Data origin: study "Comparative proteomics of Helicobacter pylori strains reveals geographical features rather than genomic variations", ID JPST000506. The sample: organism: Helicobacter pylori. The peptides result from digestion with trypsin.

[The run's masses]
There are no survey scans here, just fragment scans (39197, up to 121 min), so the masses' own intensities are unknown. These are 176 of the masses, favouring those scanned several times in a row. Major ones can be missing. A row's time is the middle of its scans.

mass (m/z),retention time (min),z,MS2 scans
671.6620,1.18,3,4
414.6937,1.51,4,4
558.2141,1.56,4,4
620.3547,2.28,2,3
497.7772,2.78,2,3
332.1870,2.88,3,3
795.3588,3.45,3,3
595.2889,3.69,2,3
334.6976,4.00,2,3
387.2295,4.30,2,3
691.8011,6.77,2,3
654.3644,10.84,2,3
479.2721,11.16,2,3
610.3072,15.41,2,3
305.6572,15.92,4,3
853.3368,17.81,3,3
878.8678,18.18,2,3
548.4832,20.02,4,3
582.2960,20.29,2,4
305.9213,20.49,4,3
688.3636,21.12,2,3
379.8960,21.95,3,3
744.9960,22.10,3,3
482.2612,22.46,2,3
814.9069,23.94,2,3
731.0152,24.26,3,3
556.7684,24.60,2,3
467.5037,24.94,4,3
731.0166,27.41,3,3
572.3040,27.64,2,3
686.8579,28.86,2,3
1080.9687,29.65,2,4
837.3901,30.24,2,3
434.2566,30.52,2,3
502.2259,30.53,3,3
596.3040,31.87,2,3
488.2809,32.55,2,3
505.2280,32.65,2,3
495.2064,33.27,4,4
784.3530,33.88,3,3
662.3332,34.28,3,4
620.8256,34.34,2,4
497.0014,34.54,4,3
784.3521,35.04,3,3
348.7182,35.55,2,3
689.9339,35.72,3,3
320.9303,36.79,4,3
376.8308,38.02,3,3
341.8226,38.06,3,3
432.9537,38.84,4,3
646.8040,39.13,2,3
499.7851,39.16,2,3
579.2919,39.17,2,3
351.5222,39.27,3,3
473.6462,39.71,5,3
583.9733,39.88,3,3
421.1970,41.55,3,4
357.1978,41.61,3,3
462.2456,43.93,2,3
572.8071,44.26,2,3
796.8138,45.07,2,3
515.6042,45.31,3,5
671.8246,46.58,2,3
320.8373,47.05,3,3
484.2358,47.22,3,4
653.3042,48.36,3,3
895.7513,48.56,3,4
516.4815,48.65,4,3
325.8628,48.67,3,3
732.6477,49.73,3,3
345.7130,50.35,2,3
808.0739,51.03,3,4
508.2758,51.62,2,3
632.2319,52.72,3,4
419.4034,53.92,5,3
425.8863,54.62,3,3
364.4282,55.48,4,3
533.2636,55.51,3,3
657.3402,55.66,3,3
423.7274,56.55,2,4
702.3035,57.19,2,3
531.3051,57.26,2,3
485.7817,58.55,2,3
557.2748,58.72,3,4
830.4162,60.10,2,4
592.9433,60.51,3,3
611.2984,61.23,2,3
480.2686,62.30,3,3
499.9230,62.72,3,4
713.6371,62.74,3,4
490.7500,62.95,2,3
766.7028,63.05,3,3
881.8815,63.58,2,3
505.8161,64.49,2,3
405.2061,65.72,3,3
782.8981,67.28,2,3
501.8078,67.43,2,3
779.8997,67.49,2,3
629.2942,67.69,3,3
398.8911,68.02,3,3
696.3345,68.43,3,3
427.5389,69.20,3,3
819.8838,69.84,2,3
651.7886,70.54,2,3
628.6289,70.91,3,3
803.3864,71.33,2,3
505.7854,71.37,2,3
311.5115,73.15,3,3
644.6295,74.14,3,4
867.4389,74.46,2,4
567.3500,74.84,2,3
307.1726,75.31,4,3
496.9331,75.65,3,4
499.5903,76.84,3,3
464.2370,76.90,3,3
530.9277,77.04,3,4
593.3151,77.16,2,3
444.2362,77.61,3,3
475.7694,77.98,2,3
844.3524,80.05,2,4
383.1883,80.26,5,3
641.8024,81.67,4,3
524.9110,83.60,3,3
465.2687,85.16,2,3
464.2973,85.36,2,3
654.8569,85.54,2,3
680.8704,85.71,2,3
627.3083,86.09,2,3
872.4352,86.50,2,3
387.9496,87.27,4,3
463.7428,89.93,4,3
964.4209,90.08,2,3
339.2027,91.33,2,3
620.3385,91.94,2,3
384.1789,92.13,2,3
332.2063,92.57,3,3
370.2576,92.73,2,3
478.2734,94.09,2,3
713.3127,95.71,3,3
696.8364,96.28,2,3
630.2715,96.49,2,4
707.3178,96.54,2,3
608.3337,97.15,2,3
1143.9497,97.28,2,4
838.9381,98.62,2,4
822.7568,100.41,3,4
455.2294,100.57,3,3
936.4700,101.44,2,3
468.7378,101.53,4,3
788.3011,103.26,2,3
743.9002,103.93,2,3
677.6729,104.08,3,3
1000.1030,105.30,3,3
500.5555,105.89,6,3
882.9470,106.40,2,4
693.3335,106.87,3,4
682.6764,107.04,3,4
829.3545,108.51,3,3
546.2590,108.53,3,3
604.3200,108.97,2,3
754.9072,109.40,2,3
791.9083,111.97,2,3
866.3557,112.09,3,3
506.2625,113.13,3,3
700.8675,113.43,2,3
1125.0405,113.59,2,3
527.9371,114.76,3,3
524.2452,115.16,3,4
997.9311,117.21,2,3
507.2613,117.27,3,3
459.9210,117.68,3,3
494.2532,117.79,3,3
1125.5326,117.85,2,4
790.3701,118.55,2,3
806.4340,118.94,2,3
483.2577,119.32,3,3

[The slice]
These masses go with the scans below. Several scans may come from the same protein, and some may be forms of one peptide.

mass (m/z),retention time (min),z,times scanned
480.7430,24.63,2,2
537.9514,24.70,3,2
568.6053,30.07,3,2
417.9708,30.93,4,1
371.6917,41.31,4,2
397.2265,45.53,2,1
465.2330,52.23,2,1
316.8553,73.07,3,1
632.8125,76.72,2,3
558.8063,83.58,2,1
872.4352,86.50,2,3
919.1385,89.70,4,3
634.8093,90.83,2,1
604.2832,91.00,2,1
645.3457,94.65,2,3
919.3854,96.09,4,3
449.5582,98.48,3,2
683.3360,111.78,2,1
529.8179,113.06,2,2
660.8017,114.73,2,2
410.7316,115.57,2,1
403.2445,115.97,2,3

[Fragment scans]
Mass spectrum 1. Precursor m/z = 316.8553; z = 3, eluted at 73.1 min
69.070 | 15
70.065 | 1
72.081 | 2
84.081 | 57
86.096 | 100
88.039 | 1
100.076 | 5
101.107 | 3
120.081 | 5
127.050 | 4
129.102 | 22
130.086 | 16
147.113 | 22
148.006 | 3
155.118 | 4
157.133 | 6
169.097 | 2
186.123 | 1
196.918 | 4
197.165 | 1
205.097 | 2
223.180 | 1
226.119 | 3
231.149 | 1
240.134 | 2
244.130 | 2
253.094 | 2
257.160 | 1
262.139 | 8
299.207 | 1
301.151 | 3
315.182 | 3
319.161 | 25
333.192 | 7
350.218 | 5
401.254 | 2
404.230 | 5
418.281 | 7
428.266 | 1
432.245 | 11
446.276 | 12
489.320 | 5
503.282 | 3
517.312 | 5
Assignment: KGFIAIGDK
Match probability: 0.99
Not ruled out: none in contention
Ions assigned: immonium K-NH3 at 84.081, immonium L/I at 86.096, immonium D at 88.039, a1 at 101.107, immonium F at 120.081, y1-H2O at 129.102, y1-NH3 at 130.086, y1 at 147.113, b2-NH3 at 169.097, b2 at 186.123, internal-GF at 205.097, y2-H2O at 244.130, y2 at 262.139, y3-H2O at 301.151, b3-H2O at 315.182, y3 at 319.161, b3 at 333.192, a4 at 418.281, b4-H2O at 428.266, y4 at 432.245, b4 at 446.276, a5 at 489.320, y5 at 503.282, b5 at 517.312

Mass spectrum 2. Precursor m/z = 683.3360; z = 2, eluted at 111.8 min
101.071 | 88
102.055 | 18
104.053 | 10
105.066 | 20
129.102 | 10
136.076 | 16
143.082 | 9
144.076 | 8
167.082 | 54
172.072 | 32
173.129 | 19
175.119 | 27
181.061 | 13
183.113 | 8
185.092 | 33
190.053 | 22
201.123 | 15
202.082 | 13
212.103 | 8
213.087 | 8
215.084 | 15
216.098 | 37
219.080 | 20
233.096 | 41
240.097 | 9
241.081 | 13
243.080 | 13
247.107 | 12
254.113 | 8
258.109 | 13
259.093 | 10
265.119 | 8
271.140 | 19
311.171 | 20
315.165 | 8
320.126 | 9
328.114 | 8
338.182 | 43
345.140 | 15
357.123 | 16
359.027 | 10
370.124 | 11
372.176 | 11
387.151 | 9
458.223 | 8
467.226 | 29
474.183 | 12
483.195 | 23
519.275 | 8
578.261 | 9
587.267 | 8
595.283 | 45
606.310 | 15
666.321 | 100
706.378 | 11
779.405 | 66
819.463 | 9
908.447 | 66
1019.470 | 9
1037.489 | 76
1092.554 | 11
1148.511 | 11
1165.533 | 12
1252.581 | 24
Assignment: ISQEELAQEYR
Match probability: 0.99
Not ruled out: none in contention
Ions assigned: immonium Q at 101.071, immonium E at 102.055, immonium Y at 136.076, a2 at 173.129, y1 at 175.119, b2-H2O at 183.113, b2 at 201.123, internal-SQ at 216.098, internal-QE-H2O at 240.097, internal-EE-H2O at 241.081, internal-QE at 258.109, internal-EE at 259.093, b3-H2O at 311.171, y2 at 338.182, internal-SQE at 345.140, internal-EEL at 372.176, internal-QEE at 387.151, b4 at 458.223, y3 at 467.226, internal-SQEE at 474.183, y4-NH3 at 578.261, b5 at 587.267, y4 at 595.283, y5 at 666.321, y6 at 779.405, y7 at 908.447, y8-H2O at 1019.470, y8 at 1037.489, y9-NH3 at 1148.511, y10 at 1252.581

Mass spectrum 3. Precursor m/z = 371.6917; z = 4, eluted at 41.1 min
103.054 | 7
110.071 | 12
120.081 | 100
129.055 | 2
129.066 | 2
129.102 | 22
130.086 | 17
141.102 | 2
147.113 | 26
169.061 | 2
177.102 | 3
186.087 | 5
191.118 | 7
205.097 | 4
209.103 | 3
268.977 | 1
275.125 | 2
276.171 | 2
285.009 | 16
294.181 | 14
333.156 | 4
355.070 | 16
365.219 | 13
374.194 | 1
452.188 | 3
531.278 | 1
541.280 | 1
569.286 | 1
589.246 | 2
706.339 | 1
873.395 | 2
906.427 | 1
Assignment: FGQVHHAENVAFK
Match probability: 0.99
Not ruled out: none in contention
Ions assigned: immonium H at 110.071, immonium F at 120.081, y1-H2O at 129.102, y1-NH3 at 130.086, y1 at 147.113, a2 at 177.102, internal-GQ at 186.087, b2 at 205.097, internal-HA at 209.103, internal-HH at 275.125, y2-H2O at 276.171, y2 at 294.181, b3 at 333.156, y3 at 365.219, internal-VHH at 374.194, internal-HAEN at 452.188, b5 at 569.286, b6 at 706.339, b8 at 906.427

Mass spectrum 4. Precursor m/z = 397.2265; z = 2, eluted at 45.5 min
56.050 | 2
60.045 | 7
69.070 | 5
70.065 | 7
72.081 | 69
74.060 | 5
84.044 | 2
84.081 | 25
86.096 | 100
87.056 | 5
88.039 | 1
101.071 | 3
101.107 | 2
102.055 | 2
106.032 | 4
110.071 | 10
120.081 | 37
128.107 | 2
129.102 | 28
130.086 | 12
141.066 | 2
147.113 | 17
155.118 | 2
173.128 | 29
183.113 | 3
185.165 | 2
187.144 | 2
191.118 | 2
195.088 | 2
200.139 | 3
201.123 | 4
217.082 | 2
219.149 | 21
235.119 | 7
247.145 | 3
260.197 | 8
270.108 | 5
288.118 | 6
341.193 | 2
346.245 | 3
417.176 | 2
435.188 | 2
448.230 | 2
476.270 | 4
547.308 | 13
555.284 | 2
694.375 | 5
Assignment: VFASEIK
Match probability: 0.95
Not ruled out: none in contention
Ions assigned: immonium S at 60.045, immonium V at 72.081, immonium E-H2O at 84.044, immonium K-NH3 at 84.081, immonium L/I at 86.096, immonium K at 101.107, immonium E at 102.055, immonium F at 120.081, y1-H2O at 129.102, y1-NH3 at 130.086, y1 at 147.113, internal-SE at 217.082, a2 at 219.149, b2 at 247.145, y2 at 260.197, internal-ASE-H2O at 270.108, internal-ASE at 288.118, internal-FASE at 435.188, y4 at 476.270, y5 at 547.308, y6 at 694.375

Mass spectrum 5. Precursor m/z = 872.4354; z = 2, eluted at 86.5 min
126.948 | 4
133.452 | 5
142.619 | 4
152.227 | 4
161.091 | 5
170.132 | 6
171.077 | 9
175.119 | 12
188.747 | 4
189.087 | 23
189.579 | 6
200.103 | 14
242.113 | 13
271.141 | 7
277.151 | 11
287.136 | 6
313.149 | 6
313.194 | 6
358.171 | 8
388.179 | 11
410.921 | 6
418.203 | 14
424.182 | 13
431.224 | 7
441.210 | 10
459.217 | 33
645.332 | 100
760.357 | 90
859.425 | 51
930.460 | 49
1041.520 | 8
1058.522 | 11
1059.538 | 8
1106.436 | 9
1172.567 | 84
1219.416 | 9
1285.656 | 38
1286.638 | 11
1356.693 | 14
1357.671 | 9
Assignment: TSAQAINQAVN[+0.9840]NLNER
Match probability: 0.95
Not ruled out: none in contention
Ions assigned: a2 at 161.091, b2-H2O at 171.077, y1 at 175.119, b2 at 189.087, internal-AQ at 200.103, b3-H2O at 242.113, internal-AQA at 271.141, y2-NH3 at 287.136, internal-SAQA at 358.171, b4 at 388.179, y3 at 418.203, a5 at 431.224, b5-H2O at 441.210, b5 at 459.217, y5 at 645.332, y6 at 760.357, y7 at 859.425, y8 at 930.460, y9 at 1058.522, y10 at 1172.567, y11 at 1285.656, y12 at 1356.693

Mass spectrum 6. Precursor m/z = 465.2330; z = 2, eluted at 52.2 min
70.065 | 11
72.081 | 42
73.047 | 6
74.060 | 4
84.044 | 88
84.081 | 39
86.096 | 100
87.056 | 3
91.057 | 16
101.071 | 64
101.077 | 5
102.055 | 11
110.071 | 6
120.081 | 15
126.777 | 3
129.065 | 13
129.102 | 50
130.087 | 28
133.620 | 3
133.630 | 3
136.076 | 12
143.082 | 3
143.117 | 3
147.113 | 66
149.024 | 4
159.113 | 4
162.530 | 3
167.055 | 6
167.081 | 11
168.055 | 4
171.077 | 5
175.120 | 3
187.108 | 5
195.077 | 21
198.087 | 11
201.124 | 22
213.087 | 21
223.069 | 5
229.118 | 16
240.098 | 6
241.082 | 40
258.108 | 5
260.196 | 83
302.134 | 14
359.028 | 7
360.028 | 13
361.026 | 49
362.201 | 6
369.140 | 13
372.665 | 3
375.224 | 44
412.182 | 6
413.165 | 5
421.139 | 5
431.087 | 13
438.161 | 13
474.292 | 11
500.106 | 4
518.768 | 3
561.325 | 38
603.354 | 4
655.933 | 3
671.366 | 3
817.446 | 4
Assignment: [-17.0265]-QEQSVDIK
Match probability: 0.99
Not ruled out: none in contention
Ions assigned: immonium V at 72.081, a1 at 84.044, immonium K-NH3 at 84.081, immonium L/I at 86.096, immonium Q at 101.071, immonium E at 102.055, y1-H2O at 129.102, y1-NH3 at 130.087, y1 at 147.113, internal-SV-CO at 159.113, internal-SV at 187.108, internal-DI-CO at 201.124, a2 at 213.087, b2-H2O at 223.069, internal-DI at 229.118, internal-EQ-H2O at 240.098, b2 at 241.082, internal-EQ at 258.108, y2 at 260.196, internal-SVD at 302.134, b3 at 369.140, y3 at 375.224, b4-H2O at 438.161, y4 at 474.292, y5 at 561.325, y6-H2O at 671.366

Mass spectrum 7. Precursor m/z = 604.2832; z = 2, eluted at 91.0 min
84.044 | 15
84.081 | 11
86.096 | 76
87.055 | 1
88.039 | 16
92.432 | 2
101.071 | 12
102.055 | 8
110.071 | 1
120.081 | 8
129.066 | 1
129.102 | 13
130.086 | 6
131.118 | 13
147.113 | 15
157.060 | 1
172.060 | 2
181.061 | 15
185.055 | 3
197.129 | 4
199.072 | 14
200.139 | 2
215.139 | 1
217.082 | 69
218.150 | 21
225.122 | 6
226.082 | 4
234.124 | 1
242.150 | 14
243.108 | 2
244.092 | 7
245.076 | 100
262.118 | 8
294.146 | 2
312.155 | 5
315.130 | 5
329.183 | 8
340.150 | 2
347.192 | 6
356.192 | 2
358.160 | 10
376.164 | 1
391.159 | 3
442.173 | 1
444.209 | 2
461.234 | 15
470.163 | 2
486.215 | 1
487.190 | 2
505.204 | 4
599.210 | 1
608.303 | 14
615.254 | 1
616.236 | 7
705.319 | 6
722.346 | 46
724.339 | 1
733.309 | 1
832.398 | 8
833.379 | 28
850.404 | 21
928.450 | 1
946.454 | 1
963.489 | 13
Assignment: DELQNFNEAK
Match probability: 0.99
Not ruled out: none in contention
Ions assigned: immonium E-H2O at 84.044, immonium K-NH3 at 84.081, immonium L/I at 86.096, immonium N at 87.055, a1 at 88.039, immonium Q at 101.071, immonium E at 102.055, immonium F at 120.081, y1-H2O at 129.102, y1-NH3 at 130.086, y1 at 147.113, y2-H2O at 200.139, a2 at 217.082, y2 at 218.150, internal-NE-H2O at 226.082, internal-NF-CO at 234.124, internal-LQ at 242.150, internal-QN at 243.108, internal-NE at 244.092, b2 at 245.076, internal-NF at 262.118, internal-NEA at 315.130, y3-H2O at 329.183, b3-H2O at 340.150, y3 at 347.192, internal-LQN at 356.192, b3 at 358.160, internal-FNE at 391.159, y4-NH3 at 444.209, y4 at 461.234, b4 at 486.215, internal-NFNE at 505.204, y5 at 608.303, y6-NH3 at 705.319, y6 at 722.346, y7-H2O at 832.398, y7-NH3 at 833.379, y7 at 850.404, y8-NH3 at 946.454, y8 at 963.489

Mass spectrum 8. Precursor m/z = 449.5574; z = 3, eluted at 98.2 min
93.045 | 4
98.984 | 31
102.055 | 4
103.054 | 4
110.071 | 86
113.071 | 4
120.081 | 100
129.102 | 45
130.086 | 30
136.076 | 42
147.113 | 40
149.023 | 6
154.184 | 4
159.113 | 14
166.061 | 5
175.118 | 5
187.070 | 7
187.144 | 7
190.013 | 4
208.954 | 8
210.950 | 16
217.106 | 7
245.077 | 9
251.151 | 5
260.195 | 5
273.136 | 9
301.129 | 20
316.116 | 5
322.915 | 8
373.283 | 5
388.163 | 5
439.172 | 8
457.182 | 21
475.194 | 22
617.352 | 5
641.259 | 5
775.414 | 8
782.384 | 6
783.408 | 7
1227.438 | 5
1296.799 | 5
Assignment: HYSSPSADELLK
Match probability: 0.99
Not ruled out: none in contention
Ions assigned: immonium E at 102.055, immonium H at 110.071, y1-H2O at 129.102, y1-NH3 at 130.086, immonium Y at 136.076, y1 at 147.113, internal-AD at 187.070, y3(2+) at 187.144, internal-DE at 245.077, y2 at 260.195, a2 at 273.136, b2 at 301.129, internal-ADE at 316.116, y3 at 373.283, b3 at 388.163, b4-H2O at 457.182, b4 at 475.194, y5 at 617.352, b6-H2O at 641.259, y7 at 775.414

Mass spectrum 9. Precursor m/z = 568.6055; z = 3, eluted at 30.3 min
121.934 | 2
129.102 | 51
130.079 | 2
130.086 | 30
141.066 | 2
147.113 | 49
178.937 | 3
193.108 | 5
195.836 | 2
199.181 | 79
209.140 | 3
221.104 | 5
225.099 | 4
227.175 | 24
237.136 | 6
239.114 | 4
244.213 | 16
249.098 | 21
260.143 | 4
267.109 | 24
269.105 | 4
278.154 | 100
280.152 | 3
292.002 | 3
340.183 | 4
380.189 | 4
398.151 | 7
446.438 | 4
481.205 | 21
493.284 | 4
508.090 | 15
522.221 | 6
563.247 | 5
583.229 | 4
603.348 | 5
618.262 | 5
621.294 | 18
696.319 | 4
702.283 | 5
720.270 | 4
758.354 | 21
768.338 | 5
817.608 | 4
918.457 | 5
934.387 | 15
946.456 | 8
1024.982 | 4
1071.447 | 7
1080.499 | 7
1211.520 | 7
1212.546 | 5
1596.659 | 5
Assignment: IIEHMNAHHVEDMK
Match probability: 0.99
Not ruled out: none in contention
Ions assigned: y1-H2O at 129.102, y1-NH3 at 130.086, y1 at 147.113, a2 at 199.181, internal-HV-CO at 209.140, b2 at 227.175, internal-HV at 237.136, internal-EH-CO at 239.114, internal-EH-H2O at 249.098, y2-H2O at 260.143, internal-EH at 267.109, internal-HM at 269.105, y2 at 278.154, internal-EHM at 398.151, internal-HVED at 481.205, b4 at 493.284, y4 at 522.221, y5 at 621.294, y6 at 758.354, a8 at 918.457, b8 at 946.456, y9 at 1080.499, y10 at 1211.520

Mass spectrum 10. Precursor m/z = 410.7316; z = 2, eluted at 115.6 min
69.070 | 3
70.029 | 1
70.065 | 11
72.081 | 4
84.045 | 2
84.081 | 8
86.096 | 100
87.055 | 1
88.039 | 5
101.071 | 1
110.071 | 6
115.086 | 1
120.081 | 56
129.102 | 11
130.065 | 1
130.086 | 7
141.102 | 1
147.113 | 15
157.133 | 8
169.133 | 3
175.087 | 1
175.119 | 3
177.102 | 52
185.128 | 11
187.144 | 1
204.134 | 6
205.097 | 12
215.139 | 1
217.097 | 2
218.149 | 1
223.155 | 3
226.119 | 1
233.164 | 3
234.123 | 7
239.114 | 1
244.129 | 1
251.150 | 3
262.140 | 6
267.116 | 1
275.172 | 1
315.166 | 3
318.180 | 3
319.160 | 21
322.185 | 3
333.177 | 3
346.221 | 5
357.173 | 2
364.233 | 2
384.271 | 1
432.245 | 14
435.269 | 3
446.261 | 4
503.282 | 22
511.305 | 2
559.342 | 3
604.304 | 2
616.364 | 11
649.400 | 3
Compared with scan 1, this peptide measures about 128.10 Da lighter. Recurring here: scan 1's y1, y2, y3, y4 and y5. Moved by the same mass: scan 1's b3 to 205.097 (b2 here), b4 to 318.180 (b3 here).
Assignment: GFIAIGDK
Match probability: 0.99
Not ruled out: none in contention
Ions assigned: immonium K-NH3 at 84.081, immonium L/I at 86.096, immonium D at 88.039, immonium F at 120.081, y1-H2O at 129.102, y1-NH3 at 130.086, y1 at 147.113, internal-IA-CO at 157.133, a2 at 177.102, internal-IA at 185.128, b2 at 205.097, y2-H2O at 244.129, y2 at 262.140, b3 at 318.180, y3 at 319.160, internal-AIGD at 357.173, y4 at 432.245, y5 at 503.282, y6 at 616.364
Probable second peptide in the scan: HILFLGGSQGAK (3+), giving y2 at 218.149, b2 at 251.150, y3 at 275.172, b3 at 364.233, b4 at 511.305, y7 at 604.304

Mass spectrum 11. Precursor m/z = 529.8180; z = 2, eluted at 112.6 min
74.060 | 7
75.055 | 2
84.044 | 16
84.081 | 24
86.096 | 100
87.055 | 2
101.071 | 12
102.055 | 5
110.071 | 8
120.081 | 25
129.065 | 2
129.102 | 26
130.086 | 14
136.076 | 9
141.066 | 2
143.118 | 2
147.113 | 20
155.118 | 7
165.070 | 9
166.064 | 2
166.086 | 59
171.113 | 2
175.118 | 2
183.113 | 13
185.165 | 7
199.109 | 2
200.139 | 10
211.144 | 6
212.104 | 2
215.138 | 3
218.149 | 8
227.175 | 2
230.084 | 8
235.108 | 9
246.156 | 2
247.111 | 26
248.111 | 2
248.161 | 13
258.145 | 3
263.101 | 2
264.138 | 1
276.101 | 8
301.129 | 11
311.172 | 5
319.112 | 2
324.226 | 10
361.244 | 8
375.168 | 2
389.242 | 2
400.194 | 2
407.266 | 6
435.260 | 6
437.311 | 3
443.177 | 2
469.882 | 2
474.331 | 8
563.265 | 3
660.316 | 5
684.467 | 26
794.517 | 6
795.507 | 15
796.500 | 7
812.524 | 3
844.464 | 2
Assignment: VM[+15.9949]QPLLLTK
Match probability: 0.99
Not ruled out: none in contention
Ions assigned: immonium T at 74.060, immonium Q-NH3 at 84.044, immonium K-NH3 at 84.081, immonium L/I at 86.096, immonium Q at 101.071, y1-H2O at 129.102, y1-NH3 at 130.086, y1 at 147.113, b2-CH4SO at 183.113, b2 at 247.111, y2 at 248.161, b3-CH4SO at 311.172, internal-PLL at 324.226, y3 at 361.244, b3 at 375.168, internal-PLLL at 437.311, y4 at 474.331, y6 at 684.467, y7-H2O at 794.517, y7 at 812.524

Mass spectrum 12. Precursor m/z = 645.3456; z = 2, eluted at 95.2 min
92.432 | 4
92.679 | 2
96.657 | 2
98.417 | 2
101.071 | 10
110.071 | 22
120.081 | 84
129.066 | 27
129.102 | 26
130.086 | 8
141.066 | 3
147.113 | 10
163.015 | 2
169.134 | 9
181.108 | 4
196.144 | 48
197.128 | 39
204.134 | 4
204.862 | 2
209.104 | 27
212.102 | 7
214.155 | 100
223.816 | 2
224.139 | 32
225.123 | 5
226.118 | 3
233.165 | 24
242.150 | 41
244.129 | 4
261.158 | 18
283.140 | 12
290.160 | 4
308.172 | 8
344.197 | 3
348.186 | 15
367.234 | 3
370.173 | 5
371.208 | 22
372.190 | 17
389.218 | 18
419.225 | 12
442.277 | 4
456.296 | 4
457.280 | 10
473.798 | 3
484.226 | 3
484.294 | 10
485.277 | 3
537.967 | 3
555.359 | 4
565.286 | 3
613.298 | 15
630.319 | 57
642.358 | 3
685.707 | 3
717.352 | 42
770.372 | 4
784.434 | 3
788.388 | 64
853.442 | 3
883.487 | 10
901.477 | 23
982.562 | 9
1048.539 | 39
Assignment: QIFIASPNASNK
Match probability: 0.98
Not ruled out: none in contention
Ions assigned: a1 at 101.071, immonium F at 120.081, y1-H2O at 129.102, y1-NH3 at 130.086, y1 at 147.113, internal-PN at 212.102, a2 at 214.155, b2-H2O at 224.139, b2-NH3 at 225.123, b2 at 242.150, y2-NH3 at 244.129, y2 at 261.158, internal-PNA at 283.140, y3 at 348.186, internal-ASPN at 370.173, b3-H2O at 371.208, b3-NH3 at 372.190, b3 at 389.218, y4 at 419.225, b4-H2O at 484.294, b4-NH3 at 485.277, y6-NH3 at 613.298, y6 at 630.319, b6-H2O at 642.358, y7 at 717.352, y8-H2O at 770.372, y8 at 788.388, y9 at 901.477, y10 at 1048.539

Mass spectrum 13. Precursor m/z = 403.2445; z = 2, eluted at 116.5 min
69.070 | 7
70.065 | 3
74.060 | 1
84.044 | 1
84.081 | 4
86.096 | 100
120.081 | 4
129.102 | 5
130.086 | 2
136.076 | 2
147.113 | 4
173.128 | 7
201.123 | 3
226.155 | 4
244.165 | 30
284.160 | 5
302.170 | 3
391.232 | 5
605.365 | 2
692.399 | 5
Assignment: ISTLFPK
Match probability: 0.99
Not ruled out: none in contention
Ions assigned: immonium P at 70.065, immonium T at 74.060, immonium K-NH3 at 84.081, immonium L/I at 86.096, immonium F at 120.081, y1-H2O at 129.102, y1-NH3 at 130.086, y1 at 147.113, a2 at 173.128, b2 at 201.123, y2-H2O at 226.155, y2 at 244.165, b3-H2O at 284.160, b3 at 302.170, y3 at 391.232, y5 at 605.365, y6 at 692.399

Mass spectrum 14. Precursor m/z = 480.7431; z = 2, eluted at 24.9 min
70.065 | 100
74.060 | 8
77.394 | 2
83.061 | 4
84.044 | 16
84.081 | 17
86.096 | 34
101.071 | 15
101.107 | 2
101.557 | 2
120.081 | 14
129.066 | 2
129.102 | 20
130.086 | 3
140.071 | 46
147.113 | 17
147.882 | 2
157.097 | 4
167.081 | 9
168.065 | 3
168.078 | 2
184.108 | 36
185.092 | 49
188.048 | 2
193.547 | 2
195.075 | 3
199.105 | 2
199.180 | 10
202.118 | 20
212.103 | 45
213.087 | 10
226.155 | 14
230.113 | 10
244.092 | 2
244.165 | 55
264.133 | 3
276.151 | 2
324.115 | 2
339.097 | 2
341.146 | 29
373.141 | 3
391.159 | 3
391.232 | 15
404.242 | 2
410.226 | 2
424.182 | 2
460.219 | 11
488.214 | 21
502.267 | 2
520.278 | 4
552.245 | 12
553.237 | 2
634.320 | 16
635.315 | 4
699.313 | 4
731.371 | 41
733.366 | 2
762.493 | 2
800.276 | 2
Assignment: QTPNEFPK
Match probability: 0.99
Not ruled out: none in contention
Ions assigned: immonium P at 70.065, immonium T at 74.060, immonium E-H2O at 84.044, immonium K-NH3 at 84.081, a1 at 101.071, immonium K at 101.107, immonium F at 120.081, y1-H2O at 129.102, y1-NH3 at 130.086, y1 at 147.113, a2 at 202.118, b2-H2O at 212.103, b2-NH3 at 213.087, y2-H2O at 226.155, b2 at 230.113, internal-NE at 244.092, y2 at 244.165, internal-PNE at 341.146, internal-NEF at 391.159, y3 at 391.232, b4-NH3 at 424.182, internal-PNEF at 488.214, y4-H2O at 502.267, y4 at 520.278, b5-H2O at 552.245, y5 at 634.320, b6-H2O at 699.313, y6 at 731.371

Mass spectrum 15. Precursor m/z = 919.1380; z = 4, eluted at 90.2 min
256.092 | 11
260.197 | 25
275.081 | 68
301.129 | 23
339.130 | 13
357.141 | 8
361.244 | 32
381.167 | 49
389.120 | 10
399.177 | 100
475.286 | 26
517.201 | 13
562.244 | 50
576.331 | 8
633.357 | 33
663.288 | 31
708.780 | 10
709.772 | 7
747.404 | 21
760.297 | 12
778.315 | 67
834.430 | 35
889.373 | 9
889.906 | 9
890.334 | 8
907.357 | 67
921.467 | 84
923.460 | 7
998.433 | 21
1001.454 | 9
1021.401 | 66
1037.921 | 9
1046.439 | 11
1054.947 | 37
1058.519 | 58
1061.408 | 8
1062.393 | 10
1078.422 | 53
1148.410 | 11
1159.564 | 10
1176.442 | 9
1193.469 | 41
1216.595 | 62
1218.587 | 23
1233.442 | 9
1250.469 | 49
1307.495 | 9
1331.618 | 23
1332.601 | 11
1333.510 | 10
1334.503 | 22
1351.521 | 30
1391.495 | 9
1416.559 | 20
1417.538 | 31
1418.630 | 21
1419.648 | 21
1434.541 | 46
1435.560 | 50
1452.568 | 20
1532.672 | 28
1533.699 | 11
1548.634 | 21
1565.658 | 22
Assignment: NFHYTDENGNGTTINC[+57.0215]GGSTNSDGTHSSNGTNTLK via the M+1 peak
Match probability: 0.90
Not ruled out: none in contention
Ions assigned: y2 at 260.197, internal-NC[+57.0215] at 275.081, internal-HY at 301.129, y3 at 361.244, b3-H2O at 381.167, internal-NC[+57.0215]GG at 389.120, b3 at 399.177, y4 at 475.286, internal-HYTD at 517.201, b4 at 562.244, y5 at 576.331, y6 at 633.357, b5 at 663.288, y7 at 747.404, b6-H2O at 760.297, b6 at 778.315, y8 at 834.430, b7-NH3 at 890.334, b7 at 907.357, y9 at 921.467, b8 at 1021.401, y21-NH3(2+) at 1046.439, y21(2+) at 1054.947, y10 at 1058.519, b9 at 1078.422, y11 at 1159.564, y12 at 1216.595, y13 at 1331.618, b12-NH3 at 1333.510, b12-NH3 isotope at 1334.503

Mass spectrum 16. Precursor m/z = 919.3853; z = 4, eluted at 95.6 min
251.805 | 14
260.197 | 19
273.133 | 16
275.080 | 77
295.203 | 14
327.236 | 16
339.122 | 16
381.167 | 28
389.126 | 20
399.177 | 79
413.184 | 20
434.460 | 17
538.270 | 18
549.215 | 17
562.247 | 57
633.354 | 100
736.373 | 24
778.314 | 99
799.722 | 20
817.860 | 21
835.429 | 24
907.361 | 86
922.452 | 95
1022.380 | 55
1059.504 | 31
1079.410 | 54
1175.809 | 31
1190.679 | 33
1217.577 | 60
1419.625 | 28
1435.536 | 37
Assignment: DFHYTDENGNGTTINC[+57.0215]GGSTNSNGTHSSN[+0.9840]GTNTLK via the M+1 peak
Match probability: 0.60
Not ruled out: none in contention
Ions assigned: y2 at 260.197, internal-C[+57.0215]GG at 275.080, internal-NC[+57.0215]GG at 389.126, y6 at 633.354, y8 at 835.429, y9 at 922.452, b8 at 1022.380, y10 at 1059.504, b9 at 1079.410, y12 at 1217.577, b13-NH3 at 1435.536

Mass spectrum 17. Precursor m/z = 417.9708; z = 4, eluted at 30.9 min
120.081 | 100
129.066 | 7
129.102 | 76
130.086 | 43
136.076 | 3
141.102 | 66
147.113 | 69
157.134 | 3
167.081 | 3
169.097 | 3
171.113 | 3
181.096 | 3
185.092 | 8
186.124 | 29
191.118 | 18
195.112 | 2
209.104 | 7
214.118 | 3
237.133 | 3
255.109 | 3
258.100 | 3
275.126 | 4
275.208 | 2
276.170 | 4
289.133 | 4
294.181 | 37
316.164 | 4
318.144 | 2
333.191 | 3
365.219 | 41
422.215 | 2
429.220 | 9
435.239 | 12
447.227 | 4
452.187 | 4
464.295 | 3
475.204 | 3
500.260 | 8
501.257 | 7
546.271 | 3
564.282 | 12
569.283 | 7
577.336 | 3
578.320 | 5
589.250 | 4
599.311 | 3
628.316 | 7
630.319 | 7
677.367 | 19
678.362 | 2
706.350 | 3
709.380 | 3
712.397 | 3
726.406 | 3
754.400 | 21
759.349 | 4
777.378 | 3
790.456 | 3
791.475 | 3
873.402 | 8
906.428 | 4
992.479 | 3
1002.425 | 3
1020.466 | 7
Against scan 3, this peptide measures about 185.12 Da heavier. Shared peaks include scan 3's y1, y2 and y3. Shifted by that mass: that scan's b5 to 754.400 (b6 here).
Assignment: [+57.0215]-KFGQVHHAENVAFK
Match probability: 0.70
Not ruled out: none in contention
Ions assigned: immonium F at 120.081, y1-H2O at 129.102, y1-NH3 at 130.086, y1 at 147.113, internal-VA at 171.113, b1 at 186.124, internal-HA at 209.104, internal-NV at 214.118, internal-VH at 237.133, internal-HH at 275.126, y2-H2O at 276.170, y2 at 294.181, b2-NH3 at 316.164, b2 at 333.191, y3 at 365.219, internal-GQVH at 422.215, internal-HAEN at 452.187, internal-HHAE at 475.204, b4-H2O at 500.260, b9(2+) at 546.271, a6 at 726.406, b6 at 754.400

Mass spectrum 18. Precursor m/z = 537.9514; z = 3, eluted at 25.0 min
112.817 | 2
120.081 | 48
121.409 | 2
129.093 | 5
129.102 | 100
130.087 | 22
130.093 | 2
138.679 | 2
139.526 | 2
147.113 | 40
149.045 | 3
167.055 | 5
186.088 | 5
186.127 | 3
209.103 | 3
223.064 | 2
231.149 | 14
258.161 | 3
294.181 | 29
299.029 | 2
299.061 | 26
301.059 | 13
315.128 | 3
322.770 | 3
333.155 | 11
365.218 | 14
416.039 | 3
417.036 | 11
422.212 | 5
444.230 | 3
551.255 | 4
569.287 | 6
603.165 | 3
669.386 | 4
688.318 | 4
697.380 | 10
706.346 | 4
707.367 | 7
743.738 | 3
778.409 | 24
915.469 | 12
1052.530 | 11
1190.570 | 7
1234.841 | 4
Relative to scan 3, this peptide measures about 128.09 Da heavier. The peaks in common include that scan's y1, y2 and y3. Moved by the same mass: scan 3's b5 to 697.380 (b6 here).
Assignment: KFGQVHHAENVAFK
Match probability: 0.99
Not ruled out: none in contention
Ions assigned: immonium F at 120.081, y1-H2O at 129.102, y1-NH3 at 130.087, y1 at 147.113, internal-GQ at 186.088, internal-HA at 209.103, b2-H2O at 258.161, y2 at 294.181, internal-AEN at 315.128, internal-FGQ at 333.155, y3 at 365.218, internal-GQVH at 422.212, a6 at 669.386, b6 at 697.380, y6 at 707.367, y7 at 778.409, y8 at 915.469, y9 at 1052.530

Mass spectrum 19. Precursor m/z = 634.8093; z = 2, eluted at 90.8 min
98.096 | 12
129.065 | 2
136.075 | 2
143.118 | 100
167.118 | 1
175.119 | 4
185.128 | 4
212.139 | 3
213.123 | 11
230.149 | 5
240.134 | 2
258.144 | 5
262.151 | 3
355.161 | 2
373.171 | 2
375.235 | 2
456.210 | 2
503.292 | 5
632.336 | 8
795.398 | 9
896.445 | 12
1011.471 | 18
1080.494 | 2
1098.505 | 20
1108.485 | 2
Assignment: [+57.0215]-LSDTYEQLSR
Match probability: 0.75
Not ruled out: none in contention
Ions assigned: immonium Y at 136.075, a1 at 143.118, y1 at 175.119, a2 at 230.149, b2-H2O at 240.134, b2 at 258.144, y2 at 262.151, b3-H2O at 355.161, b3 at 373.171, y3 at 375.235, b4-H2O at 456.210, y4 at 503.292, y5 at 632.336, y6 at 795.398, y7 at 896.445, y8 at 1011.471, y9-H2O at 1080.494, y9 at 1098.505

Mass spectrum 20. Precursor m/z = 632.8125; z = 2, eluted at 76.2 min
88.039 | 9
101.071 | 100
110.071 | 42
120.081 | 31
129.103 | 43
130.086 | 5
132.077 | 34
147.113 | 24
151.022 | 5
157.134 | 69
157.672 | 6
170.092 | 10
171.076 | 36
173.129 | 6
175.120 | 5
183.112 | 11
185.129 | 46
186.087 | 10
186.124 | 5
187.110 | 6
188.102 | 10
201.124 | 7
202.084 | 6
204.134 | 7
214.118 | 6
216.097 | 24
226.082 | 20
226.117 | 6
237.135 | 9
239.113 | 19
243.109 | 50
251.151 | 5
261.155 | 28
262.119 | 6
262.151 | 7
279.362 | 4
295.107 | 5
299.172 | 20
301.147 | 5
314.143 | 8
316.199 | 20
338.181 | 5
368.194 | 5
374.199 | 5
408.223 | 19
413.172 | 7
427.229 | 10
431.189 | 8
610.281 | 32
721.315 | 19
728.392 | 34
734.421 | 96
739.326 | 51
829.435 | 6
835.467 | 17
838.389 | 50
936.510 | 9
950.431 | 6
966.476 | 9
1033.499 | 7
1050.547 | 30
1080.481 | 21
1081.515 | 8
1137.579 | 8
Assignment: LANQVESDFNK
Match probability: 0.99
Not ruled out: none in contention
Ions assigned: immonium D at 88.039, immonium Q at 101.071, immonium F at 120.081, y1-H2O at 129.103, y1-NH3 at 130.086, y1 at 147.113, a2 at 157.134, b2 at 185.129, y2 at 261.155, b3 at 299.172, y3 at 408.223, b4 at 427.229, y5 at 610.281, y6-H2O at 721.315, y6 at 739.326, y7 at 838.389, y9 at 1080.481

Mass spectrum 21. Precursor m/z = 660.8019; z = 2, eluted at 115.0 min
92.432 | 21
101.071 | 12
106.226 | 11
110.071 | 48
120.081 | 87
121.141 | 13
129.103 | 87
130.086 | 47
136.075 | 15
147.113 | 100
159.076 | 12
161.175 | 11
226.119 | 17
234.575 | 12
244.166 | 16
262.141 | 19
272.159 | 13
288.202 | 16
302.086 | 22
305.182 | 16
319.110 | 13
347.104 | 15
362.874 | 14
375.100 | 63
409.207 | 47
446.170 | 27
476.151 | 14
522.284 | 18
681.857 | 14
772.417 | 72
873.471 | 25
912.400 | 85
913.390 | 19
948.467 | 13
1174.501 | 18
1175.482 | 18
Assignment: unidentified

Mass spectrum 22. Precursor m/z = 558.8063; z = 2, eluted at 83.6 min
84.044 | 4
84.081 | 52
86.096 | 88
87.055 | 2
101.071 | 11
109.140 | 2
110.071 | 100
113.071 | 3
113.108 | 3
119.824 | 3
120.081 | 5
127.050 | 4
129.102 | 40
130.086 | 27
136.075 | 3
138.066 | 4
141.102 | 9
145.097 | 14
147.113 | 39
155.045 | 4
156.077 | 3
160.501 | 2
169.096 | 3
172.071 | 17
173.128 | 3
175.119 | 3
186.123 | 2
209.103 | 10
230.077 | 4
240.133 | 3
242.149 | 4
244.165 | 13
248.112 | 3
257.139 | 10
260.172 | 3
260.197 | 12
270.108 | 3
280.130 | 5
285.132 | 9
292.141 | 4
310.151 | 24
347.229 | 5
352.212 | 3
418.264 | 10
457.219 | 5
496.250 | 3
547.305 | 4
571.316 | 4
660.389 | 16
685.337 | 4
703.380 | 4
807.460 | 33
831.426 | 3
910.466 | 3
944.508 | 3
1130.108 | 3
Assignment: TAHFIEASLK
Match probability: 0.99
Not ruled out: none in contention
Ions assigned: immonium E-H2O at 84.044, immonium K-NH3 at 84.081, immonium L/I at 86.096, immonium H at 110.071, immonium F at 120.081, y1-H2O at 129.102, y1-NH3 at 130.086, a2 at 145.097, y1 at 147.113, internal-AH at 209.103, internal-HF-CO at 257.139, y2 at 260.197, internal-HF at 285.132, b3-H2O at 292.141, b3 at 310.151, y3 at 347.229, y4 at 418.264, b4 at 457.219, y5 at 547.305, y6 at 660.389, y7 at 807.460, y8 at 944.508

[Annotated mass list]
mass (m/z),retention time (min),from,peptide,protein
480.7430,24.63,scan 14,QTPNEFPK,a variant or close relative of Protein-export membrane protein SecG (A0A1A9H9M8)
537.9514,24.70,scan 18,KFGQVHHAENVAFK,HugZ family heme oxygenase (A0AAE7TS34)
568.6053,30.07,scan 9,IIEHMNAHHVEDMK,HugZ family heme oxygenase (A0AAE7TS34)
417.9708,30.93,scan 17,[+57.0215]-KFGQVHHAENVAFK (uncertain),"HugZ family heme oxygenase (A0AAE7TS34), if the peptide is right"
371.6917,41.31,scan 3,FGQVHHAENVAFK,HugZ family heme oxygenase (A0AAE7TS34)
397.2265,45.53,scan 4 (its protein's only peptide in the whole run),VFASEIK,ybgC (rests on one peptide)
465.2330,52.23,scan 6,[-17.0265]-QEQSVDIK,rpsI
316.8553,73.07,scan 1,KGFIAIGDK,Peptidylprolyl isomerase (A0A438PRZ5)
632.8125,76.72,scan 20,LANQVESDFNK,hopQ
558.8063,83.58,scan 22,TAHFIEASLK,Polyprenyl synthetase (A0ABD6QUJ9)
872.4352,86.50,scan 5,TSAQAINQAVN[+0.9840]NLNER,hopQ
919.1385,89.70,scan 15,NFHYTDENGNGTTINC[+57.0215]GGSTNSDGTHSSNGTNTLK via the M+1 peak,-
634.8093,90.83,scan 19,[+57.0215]-LSDTYEQLSR (uncertain),"hopQ, if the peptide is right"
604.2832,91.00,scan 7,DELQNFNEAK,Peptidylprolyl isomerase (A0A438PRZ5)
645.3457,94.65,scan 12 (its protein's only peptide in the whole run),QIFIASPNASNK,trpA (rests on one peptide)
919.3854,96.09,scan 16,DFHYTDENGNGTTINC[+57.0215]GGSTNSNGTHSSN[+0.9840]GTNTLK via the M+1 peak (uncertain),"a variant or close relative of hopQ, if the peptide is right"
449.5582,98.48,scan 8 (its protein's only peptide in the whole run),HYSSPSADELLK,Alginate lyase (A0A2A6YM26) (rests on one peptide)
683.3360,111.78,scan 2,ISQEELAQEYR,Peptidylprolyl isomerase (A0A438PRZ5)
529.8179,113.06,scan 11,VM[+15.9949]QPLLLTK,rpsI
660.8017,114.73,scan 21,unassigned,-
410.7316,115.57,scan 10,GFIAIGDK,Peptidylprolyl isomerase (A0A438PRZ5)
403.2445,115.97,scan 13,ISTLFPK,a variant or close relative of Peptidylprolyl isomerase (A0A438PRZ5)

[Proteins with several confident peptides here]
- Scans 1, 2, 7, 10 and 13: 5 peptides of Peptidylprolyl isomerase (ECC12_05395, A0A438PRZ5) or of its close relatives.
- Scans 3, 9 and 18: 3 peptides of HugZ family heme oxygenase (HG562_01845, A0AAE7TS34). These scans cover residues 5-18 and 23-36 of its 251 residues. Scan 17 may belong here too.
- Scans 5 and 20: 2 peptides of Outer membrane protein HopQ (hopQ, A0A377RXJ4). These scans cover residues 71-86 and 359-369 of its 641 residues. Scans 16 and 19 may belong here too.
- Scans 6 and 11: 2 peptides of Small ribosomal subunit protein uS9 (rpsI, P66637). These scans cover residues 47-63 of its 129 residues.